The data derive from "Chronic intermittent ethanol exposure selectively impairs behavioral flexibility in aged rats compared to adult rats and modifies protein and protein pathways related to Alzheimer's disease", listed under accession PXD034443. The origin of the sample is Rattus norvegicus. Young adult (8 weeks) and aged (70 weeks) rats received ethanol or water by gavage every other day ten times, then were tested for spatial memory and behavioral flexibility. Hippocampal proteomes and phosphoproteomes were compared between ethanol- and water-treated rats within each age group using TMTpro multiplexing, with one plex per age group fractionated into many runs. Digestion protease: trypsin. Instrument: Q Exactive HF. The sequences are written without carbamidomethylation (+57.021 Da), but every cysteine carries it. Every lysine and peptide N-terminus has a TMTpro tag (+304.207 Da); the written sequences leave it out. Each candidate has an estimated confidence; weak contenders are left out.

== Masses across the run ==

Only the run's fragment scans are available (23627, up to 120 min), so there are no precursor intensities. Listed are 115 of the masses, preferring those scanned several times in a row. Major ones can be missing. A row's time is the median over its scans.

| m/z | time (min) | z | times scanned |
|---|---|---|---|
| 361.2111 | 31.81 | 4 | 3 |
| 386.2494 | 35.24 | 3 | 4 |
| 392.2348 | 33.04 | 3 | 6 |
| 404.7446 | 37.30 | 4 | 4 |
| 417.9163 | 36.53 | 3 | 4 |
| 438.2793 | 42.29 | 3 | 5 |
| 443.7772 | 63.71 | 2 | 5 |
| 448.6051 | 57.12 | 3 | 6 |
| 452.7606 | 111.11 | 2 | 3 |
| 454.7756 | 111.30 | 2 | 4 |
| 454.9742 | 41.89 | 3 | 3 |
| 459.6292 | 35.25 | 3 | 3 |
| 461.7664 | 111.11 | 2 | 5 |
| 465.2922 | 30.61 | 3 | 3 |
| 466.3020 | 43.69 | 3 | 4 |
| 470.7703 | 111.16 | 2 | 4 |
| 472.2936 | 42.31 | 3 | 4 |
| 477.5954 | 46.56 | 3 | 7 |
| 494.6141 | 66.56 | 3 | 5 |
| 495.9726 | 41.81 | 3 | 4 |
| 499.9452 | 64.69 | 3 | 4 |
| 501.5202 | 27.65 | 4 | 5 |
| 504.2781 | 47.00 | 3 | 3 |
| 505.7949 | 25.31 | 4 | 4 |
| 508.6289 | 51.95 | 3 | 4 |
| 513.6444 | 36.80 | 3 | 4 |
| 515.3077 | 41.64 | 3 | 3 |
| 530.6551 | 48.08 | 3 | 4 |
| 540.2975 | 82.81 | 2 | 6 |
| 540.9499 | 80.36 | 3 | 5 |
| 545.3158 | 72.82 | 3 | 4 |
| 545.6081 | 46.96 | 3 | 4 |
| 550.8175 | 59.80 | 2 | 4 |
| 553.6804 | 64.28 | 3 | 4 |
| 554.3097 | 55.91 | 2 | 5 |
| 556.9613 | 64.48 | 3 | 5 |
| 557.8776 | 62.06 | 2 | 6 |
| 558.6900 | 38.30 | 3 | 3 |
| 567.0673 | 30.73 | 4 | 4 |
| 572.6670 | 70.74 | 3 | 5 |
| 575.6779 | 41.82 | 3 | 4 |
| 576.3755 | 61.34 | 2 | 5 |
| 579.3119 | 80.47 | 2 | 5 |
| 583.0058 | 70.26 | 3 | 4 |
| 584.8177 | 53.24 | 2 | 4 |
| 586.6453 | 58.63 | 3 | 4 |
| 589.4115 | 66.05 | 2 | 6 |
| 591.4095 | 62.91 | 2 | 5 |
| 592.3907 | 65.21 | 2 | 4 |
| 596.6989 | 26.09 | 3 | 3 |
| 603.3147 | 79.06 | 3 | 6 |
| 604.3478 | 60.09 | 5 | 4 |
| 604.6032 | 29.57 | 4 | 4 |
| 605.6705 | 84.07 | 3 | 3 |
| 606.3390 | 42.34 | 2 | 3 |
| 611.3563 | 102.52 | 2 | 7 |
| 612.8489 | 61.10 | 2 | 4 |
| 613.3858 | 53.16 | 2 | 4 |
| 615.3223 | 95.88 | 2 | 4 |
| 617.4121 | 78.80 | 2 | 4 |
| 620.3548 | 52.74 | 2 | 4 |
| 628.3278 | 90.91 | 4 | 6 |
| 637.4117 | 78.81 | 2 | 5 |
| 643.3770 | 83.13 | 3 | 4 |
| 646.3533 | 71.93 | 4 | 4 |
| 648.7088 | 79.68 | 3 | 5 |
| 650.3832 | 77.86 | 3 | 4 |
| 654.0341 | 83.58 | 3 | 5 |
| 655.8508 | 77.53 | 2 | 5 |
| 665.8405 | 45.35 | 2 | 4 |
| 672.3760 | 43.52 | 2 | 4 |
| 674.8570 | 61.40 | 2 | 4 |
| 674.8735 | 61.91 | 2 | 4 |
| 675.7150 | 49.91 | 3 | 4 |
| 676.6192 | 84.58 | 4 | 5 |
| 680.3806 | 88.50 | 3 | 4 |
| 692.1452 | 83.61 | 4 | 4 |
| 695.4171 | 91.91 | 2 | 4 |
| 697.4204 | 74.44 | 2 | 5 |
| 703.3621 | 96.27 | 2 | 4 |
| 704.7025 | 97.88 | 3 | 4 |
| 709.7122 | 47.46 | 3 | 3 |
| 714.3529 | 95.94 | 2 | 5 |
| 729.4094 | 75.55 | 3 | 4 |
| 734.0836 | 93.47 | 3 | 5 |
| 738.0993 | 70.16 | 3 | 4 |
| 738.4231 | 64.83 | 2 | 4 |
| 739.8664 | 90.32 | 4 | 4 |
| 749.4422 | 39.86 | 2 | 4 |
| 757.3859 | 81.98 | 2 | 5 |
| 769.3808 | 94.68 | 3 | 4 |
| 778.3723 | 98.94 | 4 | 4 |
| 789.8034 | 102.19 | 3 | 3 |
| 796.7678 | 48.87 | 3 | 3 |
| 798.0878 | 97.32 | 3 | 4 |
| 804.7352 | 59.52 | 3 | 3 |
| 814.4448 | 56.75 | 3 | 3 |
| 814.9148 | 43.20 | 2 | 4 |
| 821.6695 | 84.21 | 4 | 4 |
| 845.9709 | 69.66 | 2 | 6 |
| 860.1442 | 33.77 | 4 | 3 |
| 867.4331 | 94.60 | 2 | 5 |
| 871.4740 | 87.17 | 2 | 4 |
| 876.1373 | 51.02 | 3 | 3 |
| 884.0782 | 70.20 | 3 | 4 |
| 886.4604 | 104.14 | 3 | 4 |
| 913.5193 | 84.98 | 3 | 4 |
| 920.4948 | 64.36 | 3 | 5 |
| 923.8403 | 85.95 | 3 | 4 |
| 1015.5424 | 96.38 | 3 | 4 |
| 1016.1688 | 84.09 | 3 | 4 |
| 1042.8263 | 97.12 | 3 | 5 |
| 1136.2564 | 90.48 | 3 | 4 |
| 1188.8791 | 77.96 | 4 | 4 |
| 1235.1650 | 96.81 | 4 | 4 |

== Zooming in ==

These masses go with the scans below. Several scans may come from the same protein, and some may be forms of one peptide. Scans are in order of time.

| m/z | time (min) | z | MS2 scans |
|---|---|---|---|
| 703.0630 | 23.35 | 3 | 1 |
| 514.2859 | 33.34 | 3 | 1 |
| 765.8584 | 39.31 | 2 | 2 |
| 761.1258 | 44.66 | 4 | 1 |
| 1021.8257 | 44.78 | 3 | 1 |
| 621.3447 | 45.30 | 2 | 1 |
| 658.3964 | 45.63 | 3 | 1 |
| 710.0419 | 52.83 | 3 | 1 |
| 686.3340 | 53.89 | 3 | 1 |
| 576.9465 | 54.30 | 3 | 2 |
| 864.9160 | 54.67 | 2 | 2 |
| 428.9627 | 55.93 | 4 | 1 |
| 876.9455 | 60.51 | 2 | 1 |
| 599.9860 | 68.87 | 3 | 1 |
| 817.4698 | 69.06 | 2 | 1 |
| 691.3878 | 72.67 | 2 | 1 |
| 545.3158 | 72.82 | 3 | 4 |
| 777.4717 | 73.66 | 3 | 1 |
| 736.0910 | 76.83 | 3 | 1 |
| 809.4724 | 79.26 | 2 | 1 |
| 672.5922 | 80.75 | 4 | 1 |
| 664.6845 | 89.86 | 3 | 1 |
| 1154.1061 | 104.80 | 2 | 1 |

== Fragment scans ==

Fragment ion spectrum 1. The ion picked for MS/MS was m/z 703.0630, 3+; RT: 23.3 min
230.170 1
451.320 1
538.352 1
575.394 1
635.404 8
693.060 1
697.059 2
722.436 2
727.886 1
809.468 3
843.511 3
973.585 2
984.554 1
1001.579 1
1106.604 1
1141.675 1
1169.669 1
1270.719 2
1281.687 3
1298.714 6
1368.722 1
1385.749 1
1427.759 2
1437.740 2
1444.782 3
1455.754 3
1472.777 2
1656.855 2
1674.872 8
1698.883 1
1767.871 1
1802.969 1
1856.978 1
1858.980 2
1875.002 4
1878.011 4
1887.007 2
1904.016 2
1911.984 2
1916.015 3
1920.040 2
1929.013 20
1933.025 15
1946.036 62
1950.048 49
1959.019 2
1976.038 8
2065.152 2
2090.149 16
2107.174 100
Best match: RRPESAPAESSPSK
How sure: 0.90
From: Son of sevenless homolog 1 (Drosophila) (Sos1, A6H9Q3)
Annotation:
451.320 y(1)
538.352 y(2)
635.404 y(3)
697.059 p-H2O³⁺
722.436 y(4)
727.886 b(11)-H2O²⁺
809.468 y(5)
843.511 b(4)
973.585 a(6)
984.554 b(6)-NH3
1001.579 b(6)
1106.604 y(8)
1141.675 a(8)
1169.669 b(8)
1270.719 a(9)
1281.687 b(9)-NH3
1298.714 b(9)
1368.722 b(10)-NH3
1385.749 b(10)
1444.782 a(11)
1455.754 b(11)-NH3
1472.777 b(11)
1656.855 b(13)
2107.174 p

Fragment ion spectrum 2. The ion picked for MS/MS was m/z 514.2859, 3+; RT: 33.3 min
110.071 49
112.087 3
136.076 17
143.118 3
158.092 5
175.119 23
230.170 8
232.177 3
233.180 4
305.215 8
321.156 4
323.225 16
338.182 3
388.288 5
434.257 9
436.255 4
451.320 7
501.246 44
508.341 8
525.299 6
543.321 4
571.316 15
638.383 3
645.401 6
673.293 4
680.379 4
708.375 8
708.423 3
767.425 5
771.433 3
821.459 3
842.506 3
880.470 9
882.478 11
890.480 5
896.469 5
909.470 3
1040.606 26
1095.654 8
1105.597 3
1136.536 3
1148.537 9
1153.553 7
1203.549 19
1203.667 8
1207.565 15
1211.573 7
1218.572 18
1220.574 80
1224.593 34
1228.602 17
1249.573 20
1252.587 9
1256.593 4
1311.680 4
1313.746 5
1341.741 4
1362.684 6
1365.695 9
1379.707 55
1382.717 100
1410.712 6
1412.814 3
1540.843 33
Best match: MKGDYYR
How sure: 0.99
From: 14-3-3 protein zeta/delta (Ywhaz, P63102) (or a close relative)
Annotation:
112.087 imm R-NH3
136.076 imm Y
158.092 y(1)-NH3
175.119 y(1)
305.215 cleaved tag
321.156 y(2)-NH3
338.182 y(2)
436.255 b(1)
501.246 y(3)
673.293 y(5)
1040.606 b(4)
1105.597 y(6)
1203.667 b(5)
1540.843 p
Likely interfering peptide: YGIEEHGK/3 at m/z 514.29, with y(1) 451.320, y(2) 508.341, b(2) 525.299, b(3) 638.383, y(3) 645.401, b(4) 767.425, b(5) 896.469

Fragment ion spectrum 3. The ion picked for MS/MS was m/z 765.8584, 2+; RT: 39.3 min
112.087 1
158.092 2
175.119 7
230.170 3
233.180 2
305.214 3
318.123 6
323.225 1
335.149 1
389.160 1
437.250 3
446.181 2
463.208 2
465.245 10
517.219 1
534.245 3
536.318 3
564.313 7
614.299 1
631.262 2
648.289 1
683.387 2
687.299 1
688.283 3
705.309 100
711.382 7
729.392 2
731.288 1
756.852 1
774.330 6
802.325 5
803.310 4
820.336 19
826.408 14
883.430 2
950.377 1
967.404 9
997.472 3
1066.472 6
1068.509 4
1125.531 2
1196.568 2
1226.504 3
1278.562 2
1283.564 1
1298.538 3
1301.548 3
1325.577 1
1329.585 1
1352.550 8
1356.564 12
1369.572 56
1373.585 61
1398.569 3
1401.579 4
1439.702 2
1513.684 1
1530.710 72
Best match: CVFN[Deamidated]GNAGACR
How sure: 0.99
From: Synaptogyrin 3 (Syngr3, D4ABK1)
Annotation:
112.087 imm R-NH3
158.092 y(1)-NH3
175.119 y(1)
305.214 cleaved tag
318.123 y(2)-NH3
335.149 y(2)
389.160 y(3)-NH3
437.250 a(1)
446.181 y(4)-NH3
463.208 y(4)
465.245 b(1)
517.219 y(5)-NH3
534.245 y(5)
536.318 a(2)
564.313 b(2)
631.262 y(6)-NH3
648.289 y(6)
683.387 a(3)
688.283 y(7)-NH3
705.309 y(7)
711.382 b(3)
756.852 p-H2O²⁺
803.310 y(8)-NH3
820.336 y(8)
826.408 b(4)
883.430 b(5)
950.377 y(9)-NH3
967.404 y(9)
997.472 b(6)
1066.472 y(10)
1068.509 b(7)
1125.531 b(8)
1196.568 b(9)
1530.710 p

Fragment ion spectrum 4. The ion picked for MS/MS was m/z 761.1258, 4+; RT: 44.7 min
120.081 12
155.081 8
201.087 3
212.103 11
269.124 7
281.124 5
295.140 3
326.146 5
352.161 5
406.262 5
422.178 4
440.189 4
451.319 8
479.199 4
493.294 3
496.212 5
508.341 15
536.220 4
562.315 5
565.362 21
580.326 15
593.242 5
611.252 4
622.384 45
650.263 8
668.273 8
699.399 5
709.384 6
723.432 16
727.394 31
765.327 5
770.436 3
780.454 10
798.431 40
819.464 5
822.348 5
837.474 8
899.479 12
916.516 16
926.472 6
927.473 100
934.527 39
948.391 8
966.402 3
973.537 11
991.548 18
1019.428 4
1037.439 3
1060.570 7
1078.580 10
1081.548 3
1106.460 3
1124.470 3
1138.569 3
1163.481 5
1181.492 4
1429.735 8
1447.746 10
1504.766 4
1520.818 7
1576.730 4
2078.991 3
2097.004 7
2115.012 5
Best match: TSSFAEPGGGGGGGGGGPGGSASGPGGTGGGK
How sure: 0.99
From: Glycogen synthase kinase-3 alpha (Gsk3a, P18265)
Annotation:
120.081 imm F
155.081 internal PG
201.087 internal AE
212.103 internal PGG
269.124 internal PGGG
326.146 internal PGGGG
406.262 b(1)
451.319 y(1)
493.294 b(2)
508.341 y(2)
562.315 b(3)-H2O
565.362 y(3)
580.326 b(3)
622.384 y(4)
699.399 a(4)
709.384 b(4)-H2O
723.432 y(5)
727.394 b(4)
770.436 a(5)
780.454 y(6)
798.431 b(5)
819.464 y(7)-H2O
837.474 y(7)
899.479 a(6)
916.516 y(8)-H2O
927.473 b(6)
934.527 y(8)
973.537 y(9)-H2O
991.548 y(9)
1060.570 y(10)-H2O
1078.580 y(10)
1081.548 b(8)
1138.569 b(9)
1429.735 y(15)-H2O
1447.746 y(15)
1504.766 y(16)
1576.730 b(17)-H2O
2097.004 y(26)-H2O
2115.012 y(26)

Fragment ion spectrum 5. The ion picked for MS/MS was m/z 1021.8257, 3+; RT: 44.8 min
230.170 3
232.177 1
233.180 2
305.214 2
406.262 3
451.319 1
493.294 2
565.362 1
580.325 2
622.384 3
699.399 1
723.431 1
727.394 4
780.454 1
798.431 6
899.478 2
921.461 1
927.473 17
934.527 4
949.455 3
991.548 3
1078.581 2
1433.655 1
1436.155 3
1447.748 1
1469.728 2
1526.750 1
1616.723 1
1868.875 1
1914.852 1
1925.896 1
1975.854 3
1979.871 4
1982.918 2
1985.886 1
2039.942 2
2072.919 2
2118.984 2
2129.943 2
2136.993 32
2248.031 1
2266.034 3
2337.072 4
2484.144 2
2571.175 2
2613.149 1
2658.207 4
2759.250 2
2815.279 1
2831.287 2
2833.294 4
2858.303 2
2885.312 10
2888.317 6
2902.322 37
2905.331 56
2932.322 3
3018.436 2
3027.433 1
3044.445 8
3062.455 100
Best match: no confident match

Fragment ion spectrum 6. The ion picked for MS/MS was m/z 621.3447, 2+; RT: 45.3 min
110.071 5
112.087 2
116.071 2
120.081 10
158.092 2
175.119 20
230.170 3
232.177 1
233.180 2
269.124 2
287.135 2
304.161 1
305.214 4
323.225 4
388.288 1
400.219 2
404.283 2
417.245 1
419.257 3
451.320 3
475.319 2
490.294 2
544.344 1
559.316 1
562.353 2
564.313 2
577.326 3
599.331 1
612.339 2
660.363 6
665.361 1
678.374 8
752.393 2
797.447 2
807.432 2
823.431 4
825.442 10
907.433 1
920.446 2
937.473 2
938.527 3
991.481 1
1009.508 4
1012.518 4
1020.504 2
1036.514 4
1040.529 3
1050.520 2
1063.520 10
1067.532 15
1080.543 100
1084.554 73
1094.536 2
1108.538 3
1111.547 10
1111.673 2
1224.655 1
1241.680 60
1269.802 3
Best match: NASTFLER
How sure: 0.99
From: Leucine zipper protein 1 (Luzp1, Q9ESV1)
Annotation:
112.087 imm R-NH3
120.081 imm F
158.092 y(1)-NH3
175.119 y(1)
287.135 y(2)-NH3
304.161 y(2)
305.214 cleaved tag
400.219 y(3)-NH3
417.245 y(3)
419.257 b(1)
490.294 b(2)
559.316 b(3)-H2O
564.313 y(4)
577.326 b(3)
612.339 p-H2O²⁺
660.363 b(4)-H2O
665.361 y(5)
678.374 b(4)
752.393 y(6)
797.447 a(5)
807.432 b(5)-H2O
823.431 y(7)
825.442 b(5)
938.527 b(6)
1241.680 p

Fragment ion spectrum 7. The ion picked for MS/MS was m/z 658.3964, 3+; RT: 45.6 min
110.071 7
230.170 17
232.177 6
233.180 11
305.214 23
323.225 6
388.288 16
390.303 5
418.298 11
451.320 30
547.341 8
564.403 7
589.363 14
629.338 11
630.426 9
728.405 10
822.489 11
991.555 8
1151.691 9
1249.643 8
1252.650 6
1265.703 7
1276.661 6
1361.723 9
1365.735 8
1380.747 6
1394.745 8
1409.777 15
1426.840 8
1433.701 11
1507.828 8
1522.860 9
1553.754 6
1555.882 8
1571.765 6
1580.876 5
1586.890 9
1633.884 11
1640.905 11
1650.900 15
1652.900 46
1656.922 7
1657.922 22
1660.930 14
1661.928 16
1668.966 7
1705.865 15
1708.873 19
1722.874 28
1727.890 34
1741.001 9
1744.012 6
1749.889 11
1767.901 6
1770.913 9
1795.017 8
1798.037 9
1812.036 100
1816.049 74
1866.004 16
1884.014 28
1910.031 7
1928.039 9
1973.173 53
Best match: IEGKDEEIK
How sure: 0.90
From: Leucine zipper protein 1 (Luzp1, Q9ESV1)
Annotation:
305.214 cleaved tag
390.303 a(1)
418.298 b(1)
451.320 y(1)
547.341 b(2)
564.403 y(2)
822.489 y(4)
1151.691 b(5)
1409.777 b(7)
1426.840 y(7)
1522.860 b(8)
1555.882 y(8)
1973.173 p

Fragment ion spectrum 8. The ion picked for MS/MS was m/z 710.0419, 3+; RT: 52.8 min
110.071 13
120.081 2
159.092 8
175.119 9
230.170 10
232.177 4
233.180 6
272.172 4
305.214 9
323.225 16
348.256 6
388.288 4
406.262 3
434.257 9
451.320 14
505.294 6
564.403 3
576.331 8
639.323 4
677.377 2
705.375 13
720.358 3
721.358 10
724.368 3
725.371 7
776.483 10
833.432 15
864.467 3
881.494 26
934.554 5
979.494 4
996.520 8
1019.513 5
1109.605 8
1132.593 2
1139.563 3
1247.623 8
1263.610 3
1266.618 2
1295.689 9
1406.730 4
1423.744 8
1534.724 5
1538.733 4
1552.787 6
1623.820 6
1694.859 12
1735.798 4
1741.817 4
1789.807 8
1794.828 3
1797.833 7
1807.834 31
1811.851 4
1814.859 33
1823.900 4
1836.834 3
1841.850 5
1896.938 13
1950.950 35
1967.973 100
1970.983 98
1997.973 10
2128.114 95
Best match: EAAEQWLDNCKR
How sure: 0.99
From: FRY like transcription coactivator (Fryl, D3ZQY4)
Annotation:
159.092 imm W
175.119 y(1)
305.214 cleaved tag
406.262 a(1)
434.257 b(1)
505.294 b(2)
576.331 b(3)
677.377 a(4)
705.375 b(4)
833.432 b(5)
864.467 y(4)-NH3
881.494 y(4)
979.494 y(5)-NH3
996.520 y(5)
1019.513 b(6)
1109.605 y(6)
1132.593 b(7)
1247.623 b(8)
1295.689 y(7)
1423.744 y(8)
1552.787 y(9)
1623.820 y(10)
1694.859 y(11)
2128.114 p

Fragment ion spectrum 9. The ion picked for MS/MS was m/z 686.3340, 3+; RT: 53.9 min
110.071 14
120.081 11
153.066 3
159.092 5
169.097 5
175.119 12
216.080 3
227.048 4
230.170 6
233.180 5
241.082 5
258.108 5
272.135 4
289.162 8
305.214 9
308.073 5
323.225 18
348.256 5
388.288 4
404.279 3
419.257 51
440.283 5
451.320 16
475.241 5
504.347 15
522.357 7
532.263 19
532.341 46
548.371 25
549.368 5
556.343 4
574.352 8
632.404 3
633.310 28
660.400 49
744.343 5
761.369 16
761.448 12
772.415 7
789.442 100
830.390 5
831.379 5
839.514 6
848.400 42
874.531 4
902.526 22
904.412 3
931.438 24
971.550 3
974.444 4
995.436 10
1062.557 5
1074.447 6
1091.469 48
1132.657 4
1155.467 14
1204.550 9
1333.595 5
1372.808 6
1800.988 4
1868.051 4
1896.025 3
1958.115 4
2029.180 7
Best match: NIQEICM[Oxidation]SQTGWNR
How sure: 0.99
From: Glucose-6-phosphate 1-dehydrogenase (G6pdx, P05370)
Annotation:
159.092 imm W
175.119 y(1)
258.108 internal QE
272.135 y(2)-NH3
289.162 y(2)
305.214 cleaved tag
308.073 internal CM[Oxidation]
419.257 b(1)
475.241 y(3)
504.347 a(2)
532.263 y(4)
532.341 b(2)
632.404 a(3)
633.310 y(5)
660.400 b(3)
744.343 y(6)-NH3
761.369 y(6)
761.448 a(4)
772.415 b(4)-NH3
789.442 b(4)
830.390 y(7)-H2O
831.379 y(7)-NH3
848.400 y(7)
874.531 a(5)
902.526 b(5)
931.438 y(8)-CH4SO
995.436 y(8)
1062.557 b(6)
1091.469 y(9)-CH4SO
1155.467 y(9)
1204.550 y(10)-CH4SO
1333.595 y(11)-CH4SO

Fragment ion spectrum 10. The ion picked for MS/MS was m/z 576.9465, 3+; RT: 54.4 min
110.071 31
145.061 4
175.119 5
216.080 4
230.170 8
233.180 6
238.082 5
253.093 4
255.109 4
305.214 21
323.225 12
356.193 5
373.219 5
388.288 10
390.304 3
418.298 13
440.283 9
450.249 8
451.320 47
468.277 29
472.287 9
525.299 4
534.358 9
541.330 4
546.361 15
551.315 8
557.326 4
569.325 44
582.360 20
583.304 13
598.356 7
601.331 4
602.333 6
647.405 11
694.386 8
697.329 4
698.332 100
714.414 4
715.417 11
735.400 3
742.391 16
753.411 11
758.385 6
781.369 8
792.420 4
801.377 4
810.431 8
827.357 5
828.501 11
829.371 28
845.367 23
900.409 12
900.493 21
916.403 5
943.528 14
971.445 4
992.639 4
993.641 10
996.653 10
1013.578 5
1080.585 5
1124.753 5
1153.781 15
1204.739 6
Best match: YDDMAACM[Oxidation]K
How sure: 0.60
Other contenders: YDDM[Oxidation]AACMK (0.35)
Too few site-determining ions to place the modification firmly.
From: 14-3-3 protein zeta/delta (Ywhaz, P63102)
Annotation (first sequence):
305.214 cleaved tag
440.283 a(1)
451.320 y(1)
468.277 b(1)
534.358 y(2)-CH4SO
583.304 b(2)
598.356 y(2)
694.386 y(3)-CH4SO
698.332 b(3)
758.385 y(3)
801.377 a(4)
829.371 b(4)
900.409 b(5)
971.445 b(6)
Likely interfering peptide: LQTHDIIEVPTR/3 at m/z 576.00, with y(1) 175.119, y(3) 373.219, y(4) 472.287, y(5) 601.331, b(3) 647.405, y(6) 714.414

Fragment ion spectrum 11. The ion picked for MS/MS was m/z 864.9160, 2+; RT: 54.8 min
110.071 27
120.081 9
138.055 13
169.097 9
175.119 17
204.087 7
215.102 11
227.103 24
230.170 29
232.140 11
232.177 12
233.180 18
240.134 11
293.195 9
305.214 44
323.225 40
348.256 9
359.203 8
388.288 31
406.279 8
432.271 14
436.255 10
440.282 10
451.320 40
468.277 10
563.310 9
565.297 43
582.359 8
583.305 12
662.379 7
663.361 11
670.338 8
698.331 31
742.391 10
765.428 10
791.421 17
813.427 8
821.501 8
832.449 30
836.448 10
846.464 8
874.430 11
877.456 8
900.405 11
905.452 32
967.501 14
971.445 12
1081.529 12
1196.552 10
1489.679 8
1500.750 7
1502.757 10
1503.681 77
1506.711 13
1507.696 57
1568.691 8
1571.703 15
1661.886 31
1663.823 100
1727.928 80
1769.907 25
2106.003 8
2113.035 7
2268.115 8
Best match: YDDM[Oxidation]AACMK
How sure: 0.90
From: 14-3-3 protein zeta/delta (Ywhaz, P63102)
Annotation:
305.214 cleaved tag
440.282 a(1)
451.320 y(1)
468.277 b(1)
565.297 b(2)-H2O
582.359 y(2)
583.305 b(2)
670.338 a(3)
698.331 b(3)
742.391 y(3)
813.427 y(4)
967.501 y(6)-CH4SO

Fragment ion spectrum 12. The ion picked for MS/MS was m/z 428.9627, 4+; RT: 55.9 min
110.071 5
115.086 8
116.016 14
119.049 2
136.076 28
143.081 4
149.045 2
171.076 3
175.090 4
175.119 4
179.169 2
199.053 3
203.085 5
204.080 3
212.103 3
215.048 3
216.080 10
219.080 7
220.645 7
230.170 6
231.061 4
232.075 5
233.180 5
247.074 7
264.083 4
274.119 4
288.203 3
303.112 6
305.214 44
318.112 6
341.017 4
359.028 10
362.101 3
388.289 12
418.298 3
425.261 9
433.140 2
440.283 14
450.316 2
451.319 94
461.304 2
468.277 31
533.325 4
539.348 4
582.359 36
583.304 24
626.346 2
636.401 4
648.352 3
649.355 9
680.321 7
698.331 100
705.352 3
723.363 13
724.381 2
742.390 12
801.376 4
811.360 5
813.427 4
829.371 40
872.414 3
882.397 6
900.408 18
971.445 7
Relative to scan 11, this peptide measures about 16.00 Da lighter. Shared peaks include that scan's b(1), b(2), b(3), y(1), y(2), y(3) and y(4).
Best match: YDDMAACMK
How sure: 0.99
From: 14-3-3 protein zeta/delta (Ywhaz, P63102)
Annotation:
115.086 internal AA-CO
136.076 imm Y
143.081 internal AA
175.090 internal MA-CO
203.085 internal MA
204.080 internal AC-CO
219.080 internal DM-CO
231.061 internal DD
232.075 internal AC
247.074 internal DM
274.119 internal MAA
303.112 internal AAC
305.214 cleaved tag
318.112 internal DMA
362.101 internal DDM
433.140 internal DDMA
440.283 a(1)
451.319 y(1)
468.277 b(1)
582.359 y(2)
583.304 b(2)
680.321 b(3)-H2O
698.331 b(3)
724.381 y(3)-H2O
742.390 y(3)
801.376 a(4)
811.360 b(4)-H2O
813.427 y(4)
829.371 b(4)
872.414 a(5)
882.397 b(5)-H2O
900.408 b(5)
971.445 b(6)

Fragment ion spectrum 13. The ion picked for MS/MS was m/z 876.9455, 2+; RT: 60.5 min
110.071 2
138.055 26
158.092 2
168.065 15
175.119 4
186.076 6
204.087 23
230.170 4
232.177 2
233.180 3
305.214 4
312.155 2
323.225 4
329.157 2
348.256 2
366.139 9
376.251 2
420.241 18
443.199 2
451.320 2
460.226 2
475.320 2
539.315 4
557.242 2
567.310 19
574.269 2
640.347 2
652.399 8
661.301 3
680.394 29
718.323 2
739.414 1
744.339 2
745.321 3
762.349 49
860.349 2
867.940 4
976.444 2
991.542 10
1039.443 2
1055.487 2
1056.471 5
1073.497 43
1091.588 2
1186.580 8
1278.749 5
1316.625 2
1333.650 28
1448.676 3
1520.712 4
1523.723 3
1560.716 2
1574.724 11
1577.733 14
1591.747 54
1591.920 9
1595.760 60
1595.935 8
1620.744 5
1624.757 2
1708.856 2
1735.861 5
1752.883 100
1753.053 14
Best match: DFLPVDTSNNNGR
How sure: 0.99
From: protein-tyrosine-phosphatase (Ptprd, A0ABK0LD14)
Annotation:
158.092 y(1)-NH3
175.119 y(1)
305.214 cleaved tag
312.155 internal PVD
329.157 y(3)-NH3
420.241 b(1)
443.199 y(4)-NH3
460.226 y(4)
539.315 a(2)
557.242 y(5)-NH3
567.310 b(2)
574.269 y(5)
652.399 a(3)
661.301 y(6)
680.394 b(3)
744.339 y(7)-H2O
745.321 y(7)-NH3
762.349 y(7)
860.349 y(8)-NH3
867.940 p-H2O²⁺
976.444 y(9)
991.542 b(6)
1055.487 y(10)-H2O
1056.471 y(10)-NH3
1073.497 y(10)
1186.580 y(11)
1316.625 y(12)-NH3
1333.650 y(12)
1752.883 p

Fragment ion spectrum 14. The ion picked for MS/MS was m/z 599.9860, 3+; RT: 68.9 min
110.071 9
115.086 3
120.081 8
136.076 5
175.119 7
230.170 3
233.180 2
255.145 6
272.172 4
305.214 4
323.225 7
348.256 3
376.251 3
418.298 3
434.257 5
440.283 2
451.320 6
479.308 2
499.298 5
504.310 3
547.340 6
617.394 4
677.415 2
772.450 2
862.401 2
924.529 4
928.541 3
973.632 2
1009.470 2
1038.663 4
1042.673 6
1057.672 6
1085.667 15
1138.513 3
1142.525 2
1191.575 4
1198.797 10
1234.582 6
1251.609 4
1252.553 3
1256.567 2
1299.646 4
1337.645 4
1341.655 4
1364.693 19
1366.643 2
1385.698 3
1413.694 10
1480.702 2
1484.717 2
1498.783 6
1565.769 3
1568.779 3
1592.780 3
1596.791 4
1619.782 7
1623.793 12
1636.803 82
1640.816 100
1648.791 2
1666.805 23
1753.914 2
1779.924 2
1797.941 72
Best match: no peptide assigned

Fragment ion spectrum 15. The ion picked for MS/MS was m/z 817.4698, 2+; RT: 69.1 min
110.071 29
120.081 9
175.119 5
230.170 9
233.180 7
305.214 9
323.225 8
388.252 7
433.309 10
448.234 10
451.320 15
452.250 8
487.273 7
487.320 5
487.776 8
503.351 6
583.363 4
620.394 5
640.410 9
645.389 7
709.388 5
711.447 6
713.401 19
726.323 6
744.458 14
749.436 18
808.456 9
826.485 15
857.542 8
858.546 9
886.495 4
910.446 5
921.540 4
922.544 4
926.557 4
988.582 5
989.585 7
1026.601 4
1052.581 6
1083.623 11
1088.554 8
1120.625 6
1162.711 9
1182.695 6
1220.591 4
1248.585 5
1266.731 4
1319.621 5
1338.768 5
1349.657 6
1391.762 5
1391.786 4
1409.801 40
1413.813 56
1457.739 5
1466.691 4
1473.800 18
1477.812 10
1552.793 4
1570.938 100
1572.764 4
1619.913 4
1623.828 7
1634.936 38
Best match: M[Oxidation]VGTVIMMK
How sure: 0.90
From: Visinin-like protein 1 (Vsnl1, P62762)
Annotation:
305.214 cleaved tag
433.309 y(1)-H2O
451.320 y(1)
452.250 b(1)
487.320 b(2)-CH4SO
645.389 b(4)-CH4SO
709.388 b(4)
713.401 y(3)
744.458 b(5)-CH4SO
808.456 b(5)
826.485 y(4)
857.542 b(6)-CH4SO
858.546 b(6)-CH4SO+i
921.540 b(6)
922.544 b(6)+i
988.582 b(7)-CH4SO
1026.601 y(6)
1052.581 b(7)
1083.623 y(7)
1182.695 y(8)

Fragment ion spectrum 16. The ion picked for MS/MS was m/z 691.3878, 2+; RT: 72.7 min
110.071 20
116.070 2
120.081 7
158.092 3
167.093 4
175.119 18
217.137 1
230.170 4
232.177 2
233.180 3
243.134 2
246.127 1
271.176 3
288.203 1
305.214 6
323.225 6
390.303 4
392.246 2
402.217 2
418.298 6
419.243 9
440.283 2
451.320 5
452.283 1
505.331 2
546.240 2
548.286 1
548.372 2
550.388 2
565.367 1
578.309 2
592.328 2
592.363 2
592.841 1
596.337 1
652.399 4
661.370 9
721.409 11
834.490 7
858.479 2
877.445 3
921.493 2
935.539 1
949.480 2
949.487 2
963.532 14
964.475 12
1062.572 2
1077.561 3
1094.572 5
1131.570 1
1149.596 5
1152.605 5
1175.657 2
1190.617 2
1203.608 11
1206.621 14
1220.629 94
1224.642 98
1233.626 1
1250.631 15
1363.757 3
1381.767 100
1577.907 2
Best match: ISSELEMLR
How sure: 0.99
From: Leucine zipper protein 1 (Luzp1, Q9ESV1)
Annotation:
158.092 y(1)-NH3
175.119 y(1)
271.176 y(2)-NH3
288.203 y(2)
305.214 cleaved tag
390.303 a(1)
402.217 y(3)-NH3
418.298 b(1)
419.243 y(3)
505.331 b(2)
548.286 y(4)
592.363 b(3)
661.370 y(5)
721.409 b(4)
834.490 b(5)
877.445 y(7)
935.539 a(6)
963.532 b(6)
964.475 y(8)
1094.572 b(7)
1381.767 p

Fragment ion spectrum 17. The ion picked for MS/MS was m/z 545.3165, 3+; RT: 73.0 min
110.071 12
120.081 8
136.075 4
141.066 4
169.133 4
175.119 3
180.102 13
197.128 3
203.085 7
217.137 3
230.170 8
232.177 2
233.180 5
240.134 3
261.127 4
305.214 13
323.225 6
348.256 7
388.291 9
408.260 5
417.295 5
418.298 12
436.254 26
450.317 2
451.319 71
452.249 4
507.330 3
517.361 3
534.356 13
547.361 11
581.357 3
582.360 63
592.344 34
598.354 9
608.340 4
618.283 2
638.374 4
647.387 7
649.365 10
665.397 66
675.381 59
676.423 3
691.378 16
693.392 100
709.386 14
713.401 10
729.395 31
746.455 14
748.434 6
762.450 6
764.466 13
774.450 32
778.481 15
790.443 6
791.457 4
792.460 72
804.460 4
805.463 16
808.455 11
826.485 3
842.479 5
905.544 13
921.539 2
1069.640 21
Best match: MVGTVIM[Oxidation]MK
How sure: 0.80
Other contenders: MVGTVIMM[Oxidation]K (0.15)
Too few site-determining ions to place the modification firmly.
From: Visinin-like protein 1 (Vsnl1, P62762)
Annotation (first sequence):
261.127 internal IM[Oxidation]
305.214 cleaved tag
408.260 a(1)
436.254 b(1)
451.319 y(1)
507.330 a(2)
582.360 y(2)
592.344 b(3)
665.397 a(4)
675.381 b(4)-H2O
693.392 b(4)
729.395 y(3)
764.466 a(5)
774.450 b(5)-H2O
778.481 y(4)-CH4SO
792.460 b(5)
842.479 y(4)
905.544 b(6)

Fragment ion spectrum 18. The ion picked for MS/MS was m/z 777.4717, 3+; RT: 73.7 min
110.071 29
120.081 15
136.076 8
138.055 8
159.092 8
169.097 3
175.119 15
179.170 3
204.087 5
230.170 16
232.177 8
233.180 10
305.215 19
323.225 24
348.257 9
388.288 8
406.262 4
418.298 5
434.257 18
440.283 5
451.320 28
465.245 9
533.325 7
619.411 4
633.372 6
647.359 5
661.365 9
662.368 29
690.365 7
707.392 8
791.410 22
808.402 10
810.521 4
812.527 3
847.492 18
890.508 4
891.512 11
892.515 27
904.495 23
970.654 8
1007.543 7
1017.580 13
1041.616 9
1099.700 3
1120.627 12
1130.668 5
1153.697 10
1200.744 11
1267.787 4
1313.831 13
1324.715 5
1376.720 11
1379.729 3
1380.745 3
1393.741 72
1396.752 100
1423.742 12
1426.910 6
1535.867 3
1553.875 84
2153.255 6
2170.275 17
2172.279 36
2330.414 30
Best match: EVEELILTESKK
How sure: 0.99
From: Apoptosis inhibitor 5 (Api5, B1WC49)
Annotation:
305.215 cleaved tag
406.262 a(1)
434.257 b(1)
451.320 y(1)
533.325 b(2)
662.368 b(3)
791.410 b(4)
904.495 b(5)
970.654 y(3)
1017.580 b(6)
1099.700 y(4)
1130.668 b(7)
1200.744 y(5)
1313.831 y(6)
1426.910 y(7)
2330.414 p

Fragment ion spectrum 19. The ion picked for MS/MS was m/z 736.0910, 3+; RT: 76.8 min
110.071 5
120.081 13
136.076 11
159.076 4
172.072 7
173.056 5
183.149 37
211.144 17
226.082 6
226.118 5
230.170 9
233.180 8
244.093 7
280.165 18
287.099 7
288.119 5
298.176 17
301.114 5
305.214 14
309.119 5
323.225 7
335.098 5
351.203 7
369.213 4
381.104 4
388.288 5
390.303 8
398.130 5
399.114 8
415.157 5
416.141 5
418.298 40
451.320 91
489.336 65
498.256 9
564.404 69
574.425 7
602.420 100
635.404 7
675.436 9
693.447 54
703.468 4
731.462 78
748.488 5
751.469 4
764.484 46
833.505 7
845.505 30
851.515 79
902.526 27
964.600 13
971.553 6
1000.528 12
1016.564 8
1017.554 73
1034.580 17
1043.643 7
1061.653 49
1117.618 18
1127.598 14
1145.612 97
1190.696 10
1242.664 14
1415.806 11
Best match: IAIENGDQPLSAELK
How sure: 0.99
From: Son of sevenless homolog 1 (Drosophila) (Sos1, A6H9Q3)
Annotation:
159.076 internal SA
172.072 internal NG
173.056 internal GD
183.149 internal PL-CO
211.144 internal PL
226.082 internal EN-H2O
226.118 internal QP
244.093 internal EN
280.165 internal PLS-H2O
287.099 internal NGD
288.119 internal SAE
298.176 internal PLS
301.114 internal ENG
305.214 cleaved tag
369.213 internal PLSA
390.303 a(1)
415.157 internal NGDQ
416.141 internal ENGD
418.298 b(1)
451.320 y(1)
489.336 b(2)
498.256 internal PLSAE
564.404 y(2)
574.425 a(3)
602.420 b(3)
675.436 y(3)-H2O
693.447 y(3)
703.468 a(4)
731.462 b(4)
764.484 y(4)
833.505 y(5)-H2O
845.505 b(5)
851.515 y(5)
902.526 b(6)
964.600 y(6)
1000.528 b(7)-NH3
1017.554 b(7)
1043.643 y(7)-H2O
1061.653 y(7)
1117.618 a(8)
1127.598 b(8)-H2O
1145.612 b(8)
1242.664 b(9)

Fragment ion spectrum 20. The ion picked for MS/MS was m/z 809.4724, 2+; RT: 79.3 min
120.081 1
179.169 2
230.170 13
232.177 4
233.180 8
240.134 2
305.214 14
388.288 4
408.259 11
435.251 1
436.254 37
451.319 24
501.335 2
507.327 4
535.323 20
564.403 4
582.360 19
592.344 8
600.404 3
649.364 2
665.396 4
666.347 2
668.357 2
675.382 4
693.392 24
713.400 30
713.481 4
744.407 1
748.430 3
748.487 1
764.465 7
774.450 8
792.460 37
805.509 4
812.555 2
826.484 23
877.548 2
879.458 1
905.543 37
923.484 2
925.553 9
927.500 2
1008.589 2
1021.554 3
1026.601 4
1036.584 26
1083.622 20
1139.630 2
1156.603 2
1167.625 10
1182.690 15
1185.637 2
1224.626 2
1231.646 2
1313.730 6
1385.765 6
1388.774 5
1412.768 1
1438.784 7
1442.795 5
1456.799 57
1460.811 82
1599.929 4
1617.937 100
Compared with scan 15, this peptide measures about 15.99 Da lighter. Recurring here: scan 15's y(1), y(3), y(4), y(6), y(7) and y(8). Moved by the same mass: that scan's b(1) to 436.254, b(4) to 693.392, b(5) to 792.460, b(6) to 905.543, b(7) to 1036.584.
Best match: MVGTVIMMK
How sure: 0.99
From: Visinin-like protein 1 (Vsnl1, P62762)
Annotation:
305.214 cleaved tag
408.259 a(1)
436.254 b(1)
451.319 y(1)
507.327 a(2)
535.323 b(2)
582.360 y(2)
592.344 b(3)
665.396 a(4)
675.382 b(4)-H2O
693.392 b(4)
713.400 y(3)
764.465 a(5)
774.450 b(5)-H2O
792.460 b(5)
826.484 y(4)
877.548 a(6)
905.543 b(6)
925.553 y(5)
1008.589 y(6)-H2O
1026.601 y(6)
1036.584 b(7)
1083.622 y(7)
1139.630 a(8)
1167.625 b(8)
1182.690 y(8)
1617.937 p

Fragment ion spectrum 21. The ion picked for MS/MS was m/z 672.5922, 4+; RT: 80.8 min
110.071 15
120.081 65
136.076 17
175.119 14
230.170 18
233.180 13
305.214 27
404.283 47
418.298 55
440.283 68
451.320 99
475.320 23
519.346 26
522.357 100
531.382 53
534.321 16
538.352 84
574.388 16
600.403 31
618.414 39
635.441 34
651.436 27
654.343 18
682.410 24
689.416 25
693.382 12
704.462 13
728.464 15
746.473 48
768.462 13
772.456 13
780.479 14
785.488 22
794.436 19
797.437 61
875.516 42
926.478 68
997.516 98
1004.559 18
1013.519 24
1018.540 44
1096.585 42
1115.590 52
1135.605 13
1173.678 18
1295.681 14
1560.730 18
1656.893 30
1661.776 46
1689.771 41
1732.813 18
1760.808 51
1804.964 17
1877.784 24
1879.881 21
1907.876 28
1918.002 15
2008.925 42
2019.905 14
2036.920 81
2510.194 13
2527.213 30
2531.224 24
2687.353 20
Best match: GIVDQSQQAYQEAFEISK plus a calcium ion in place of two protons (+37.947 Da), site not determined
How sure: 0.90
From: 14-3-3 protein zeta/delta (Ywhaz, P63102)
Annotation:
120.081 imm F
136.076 imm Y
305.214 cleaved tag
451.320 y(1)
475.320 b(2)
538.352 y(2)
574.388 b(3)
651.436 y(3)
689.416 b(4)
780.479 y(4)
1661.776 a(12)
1689.771 b(12)
1732.813 a(13)
1760.808 b(13)
1879.881 a(14)
1907.876 b(14)
2008.925 a(15)
2019.905 b(15)-NH3
2036.920 b(15)
2687.353 p

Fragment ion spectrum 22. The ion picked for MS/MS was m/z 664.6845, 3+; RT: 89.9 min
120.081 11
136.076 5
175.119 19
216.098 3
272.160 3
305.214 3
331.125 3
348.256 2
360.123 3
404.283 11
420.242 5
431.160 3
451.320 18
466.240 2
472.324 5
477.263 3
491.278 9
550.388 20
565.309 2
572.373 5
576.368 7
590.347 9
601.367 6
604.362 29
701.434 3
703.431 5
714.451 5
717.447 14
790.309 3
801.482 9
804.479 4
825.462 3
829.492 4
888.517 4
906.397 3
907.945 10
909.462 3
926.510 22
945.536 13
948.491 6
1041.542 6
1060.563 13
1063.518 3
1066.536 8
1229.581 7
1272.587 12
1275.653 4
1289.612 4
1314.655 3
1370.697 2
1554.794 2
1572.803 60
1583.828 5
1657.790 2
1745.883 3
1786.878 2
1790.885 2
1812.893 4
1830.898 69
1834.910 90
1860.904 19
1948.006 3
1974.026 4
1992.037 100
Best match: DGLLPEDTFIVGYAR, carrying a sodium ion in place of a proton (+21.982 Da) at an undetermined site
How sure: 0.90
From: Glucose-6-phosphate 1-dehydrogenase (G6pdx, P05370)
Annotation:
120.081 imm F
136.076 imm Y
175.119 y(1)
305.214 cleaved tag
420.242 b(1)
466.240 y(4)
477.263 b(2)
565.309 y(5)
590.347 b(3)
703.431 b(4)
825.462 y(7)
926.510 y(8)
1041.542 y(9)
1066.536 b(7)
1272.587 y(11)-NH3
1289.612 y(11)
1314.655 b(9)
1554.794 y(14)-H2O
1572.803 y(14)
1583.828 b(12)
1992.037 p

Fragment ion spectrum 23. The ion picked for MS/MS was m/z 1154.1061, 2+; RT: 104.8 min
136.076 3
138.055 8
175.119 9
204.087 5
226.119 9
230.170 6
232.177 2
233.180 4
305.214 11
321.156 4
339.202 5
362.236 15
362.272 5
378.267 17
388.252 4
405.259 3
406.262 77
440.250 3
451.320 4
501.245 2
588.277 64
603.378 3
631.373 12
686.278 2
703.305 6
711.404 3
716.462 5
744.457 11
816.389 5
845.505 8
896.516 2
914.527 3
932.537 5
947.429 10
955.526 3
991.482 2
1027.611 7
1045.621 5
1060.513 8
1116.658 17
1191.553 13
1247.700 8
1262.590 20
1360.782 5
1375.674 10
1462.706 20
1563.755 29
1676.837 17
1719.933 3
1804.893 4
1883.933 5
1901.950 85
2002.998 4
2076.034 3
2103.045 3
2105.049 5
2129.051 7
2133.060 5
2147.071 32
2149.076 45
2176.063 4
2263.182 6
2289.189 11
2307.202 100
Best match: TPQLTSLAMLMLDSYYR
How sure: 0.99
From: phosphatidylinositol-3,5-bisphosphate 3-phosphatase (Mtmr1, A0A8I5Y1D5)
Annotation:
136.076 imm Y
175.119 y(1)
226.119 internal PQ
305.214 cleaved tag
321.156 y(2)-NH3
339.202 internal PQL
378.267 a(1)
406.262 b(1)
440.250 internal PQLT
501.245 y(3)
588.277 y(4)
603.378 a(3)
631.373 b(3)
686.278 y(5)-NH3
703.305 y(5)
716.462 a(4)
744.457 b(4)
816.389 y(6)
845.505 b(5)
914.527 b(6)-H2O
932.537 b(6)
947.429 y(7)
1027.611 b(7)-H2O
1045.621 b(7)
1060.513 y(8)
1116.658 b(8)
1191.553 y(9)
1247.700 b(9)
1262.590 y(10)
1360.782 b(10)
1375.674 y(11)
1462.706 y(12)
1563.755 y(13)
1676.837 y(14)
1719.933 b(13)
1804.893 y(15)
1883.933 y(16)-H2O
1901.950 y(16)
2307.202 p

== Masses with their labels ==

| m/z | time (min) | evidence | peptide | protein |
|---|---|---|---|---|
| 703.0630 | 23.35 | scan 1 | RRPESAPAESSPSK | Sos1 |
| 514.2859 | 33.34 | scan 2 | MKGDYYR | Ywhaz (or a close relative) |
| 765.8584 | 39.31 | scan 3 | CVFN[Deamidated]GNAGACR | Syngr3 |
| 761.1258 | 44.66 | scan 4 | TSSFAEPGGGGGGGGGGPGGSASGPGGTGGGK | Gsk3a |
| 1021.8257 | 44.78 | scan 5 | unlabelled | - |
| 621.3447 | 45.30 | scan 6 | NASTFLER | Luzp1 |
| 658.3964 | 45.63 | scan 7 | IEGKDEEIK | Luzp1 |
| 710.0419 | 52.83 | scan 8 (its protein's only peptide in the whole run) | EAAEQWLDNCKR | Fryl (rests on one peptide) |
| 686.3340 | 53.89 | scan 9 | NIQEICM[Oxidation]SQTGWNR | G6pdx |
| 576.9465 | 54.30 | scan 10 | YDDMAACM[Oxidation]K (site uncertain) | Ywhaz |
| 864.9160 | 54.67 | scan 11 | YDDM[Oxidation]AACMK | Ywhaz |
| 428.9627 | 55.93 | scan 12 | YDDMAACMK | Ywhaz |
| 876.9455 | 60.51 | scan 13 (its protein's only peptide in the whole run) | DFLPVDTSNNNGR | Ptprd (rests on one peptide) |
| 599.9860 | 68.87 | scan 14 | unlabelled | - |
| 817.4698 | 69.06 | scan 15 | M[Oxidation]VGTVIMMK | Vsnl1 |
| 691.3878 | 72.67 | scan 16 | ISSELEMLR | Luzp1 |
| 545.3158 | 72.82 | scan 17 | MVGTVIM[Oxidation]MK (site uncertain) | Vsnl1 |
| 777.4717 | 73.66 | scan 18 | EVEELILTESKK | Api5 |
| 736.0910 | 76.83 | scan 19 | IAIENGDQPLSAELK | Sos1 |
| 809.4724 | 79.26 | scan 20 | MVGTVIMMK | Vsnl1 |
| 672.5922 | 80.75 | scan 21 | GIVDQSQQAYQEAFEISK with a calcium ion in place of two protons (+37.947 Da) (unlocalised) | Ywhaz |
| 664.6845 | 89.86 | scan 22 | DGLLPEDTFIVGYAR with a sodium ion in place of a proton (+21.982 Da); the site is not settled | G6pdx |
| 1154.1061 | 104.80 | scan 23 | TPQLTSLAMLMLDSYYR | Mtmr1 |

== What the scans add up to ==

- Scans 1 and 19: 2 peptides of Son of sevenless homolog 1 (Drosophila) (Sos1, A6H9Q3). These scans cover residues 661-675 and 1143-1156 of its 1319 residues.
- Scans 2, 10, 11, 12 and 21: 3 peptides of 14-3-3 protein zeta/delta (Ywhaz, P63102). These scans cover residues 19-27, 121-127 and 140-157 of its 245 residues. 1 of the peptides could also come from a close relative.
- Scans 6, 7 and 16: 3 peptides of Leucine zipper protein 1 (Luzp1, Q9ESV1). These scans cover residues 75-83, 151-159 and 231-238 of its 1051 residues.
- Scans 9 and 22: 2 peptides of Glucose-6-phosphate 1-dehydrogenase (G6pdx, P05370). These scans cover residues 58-72 and 153-166 of its 515 residues.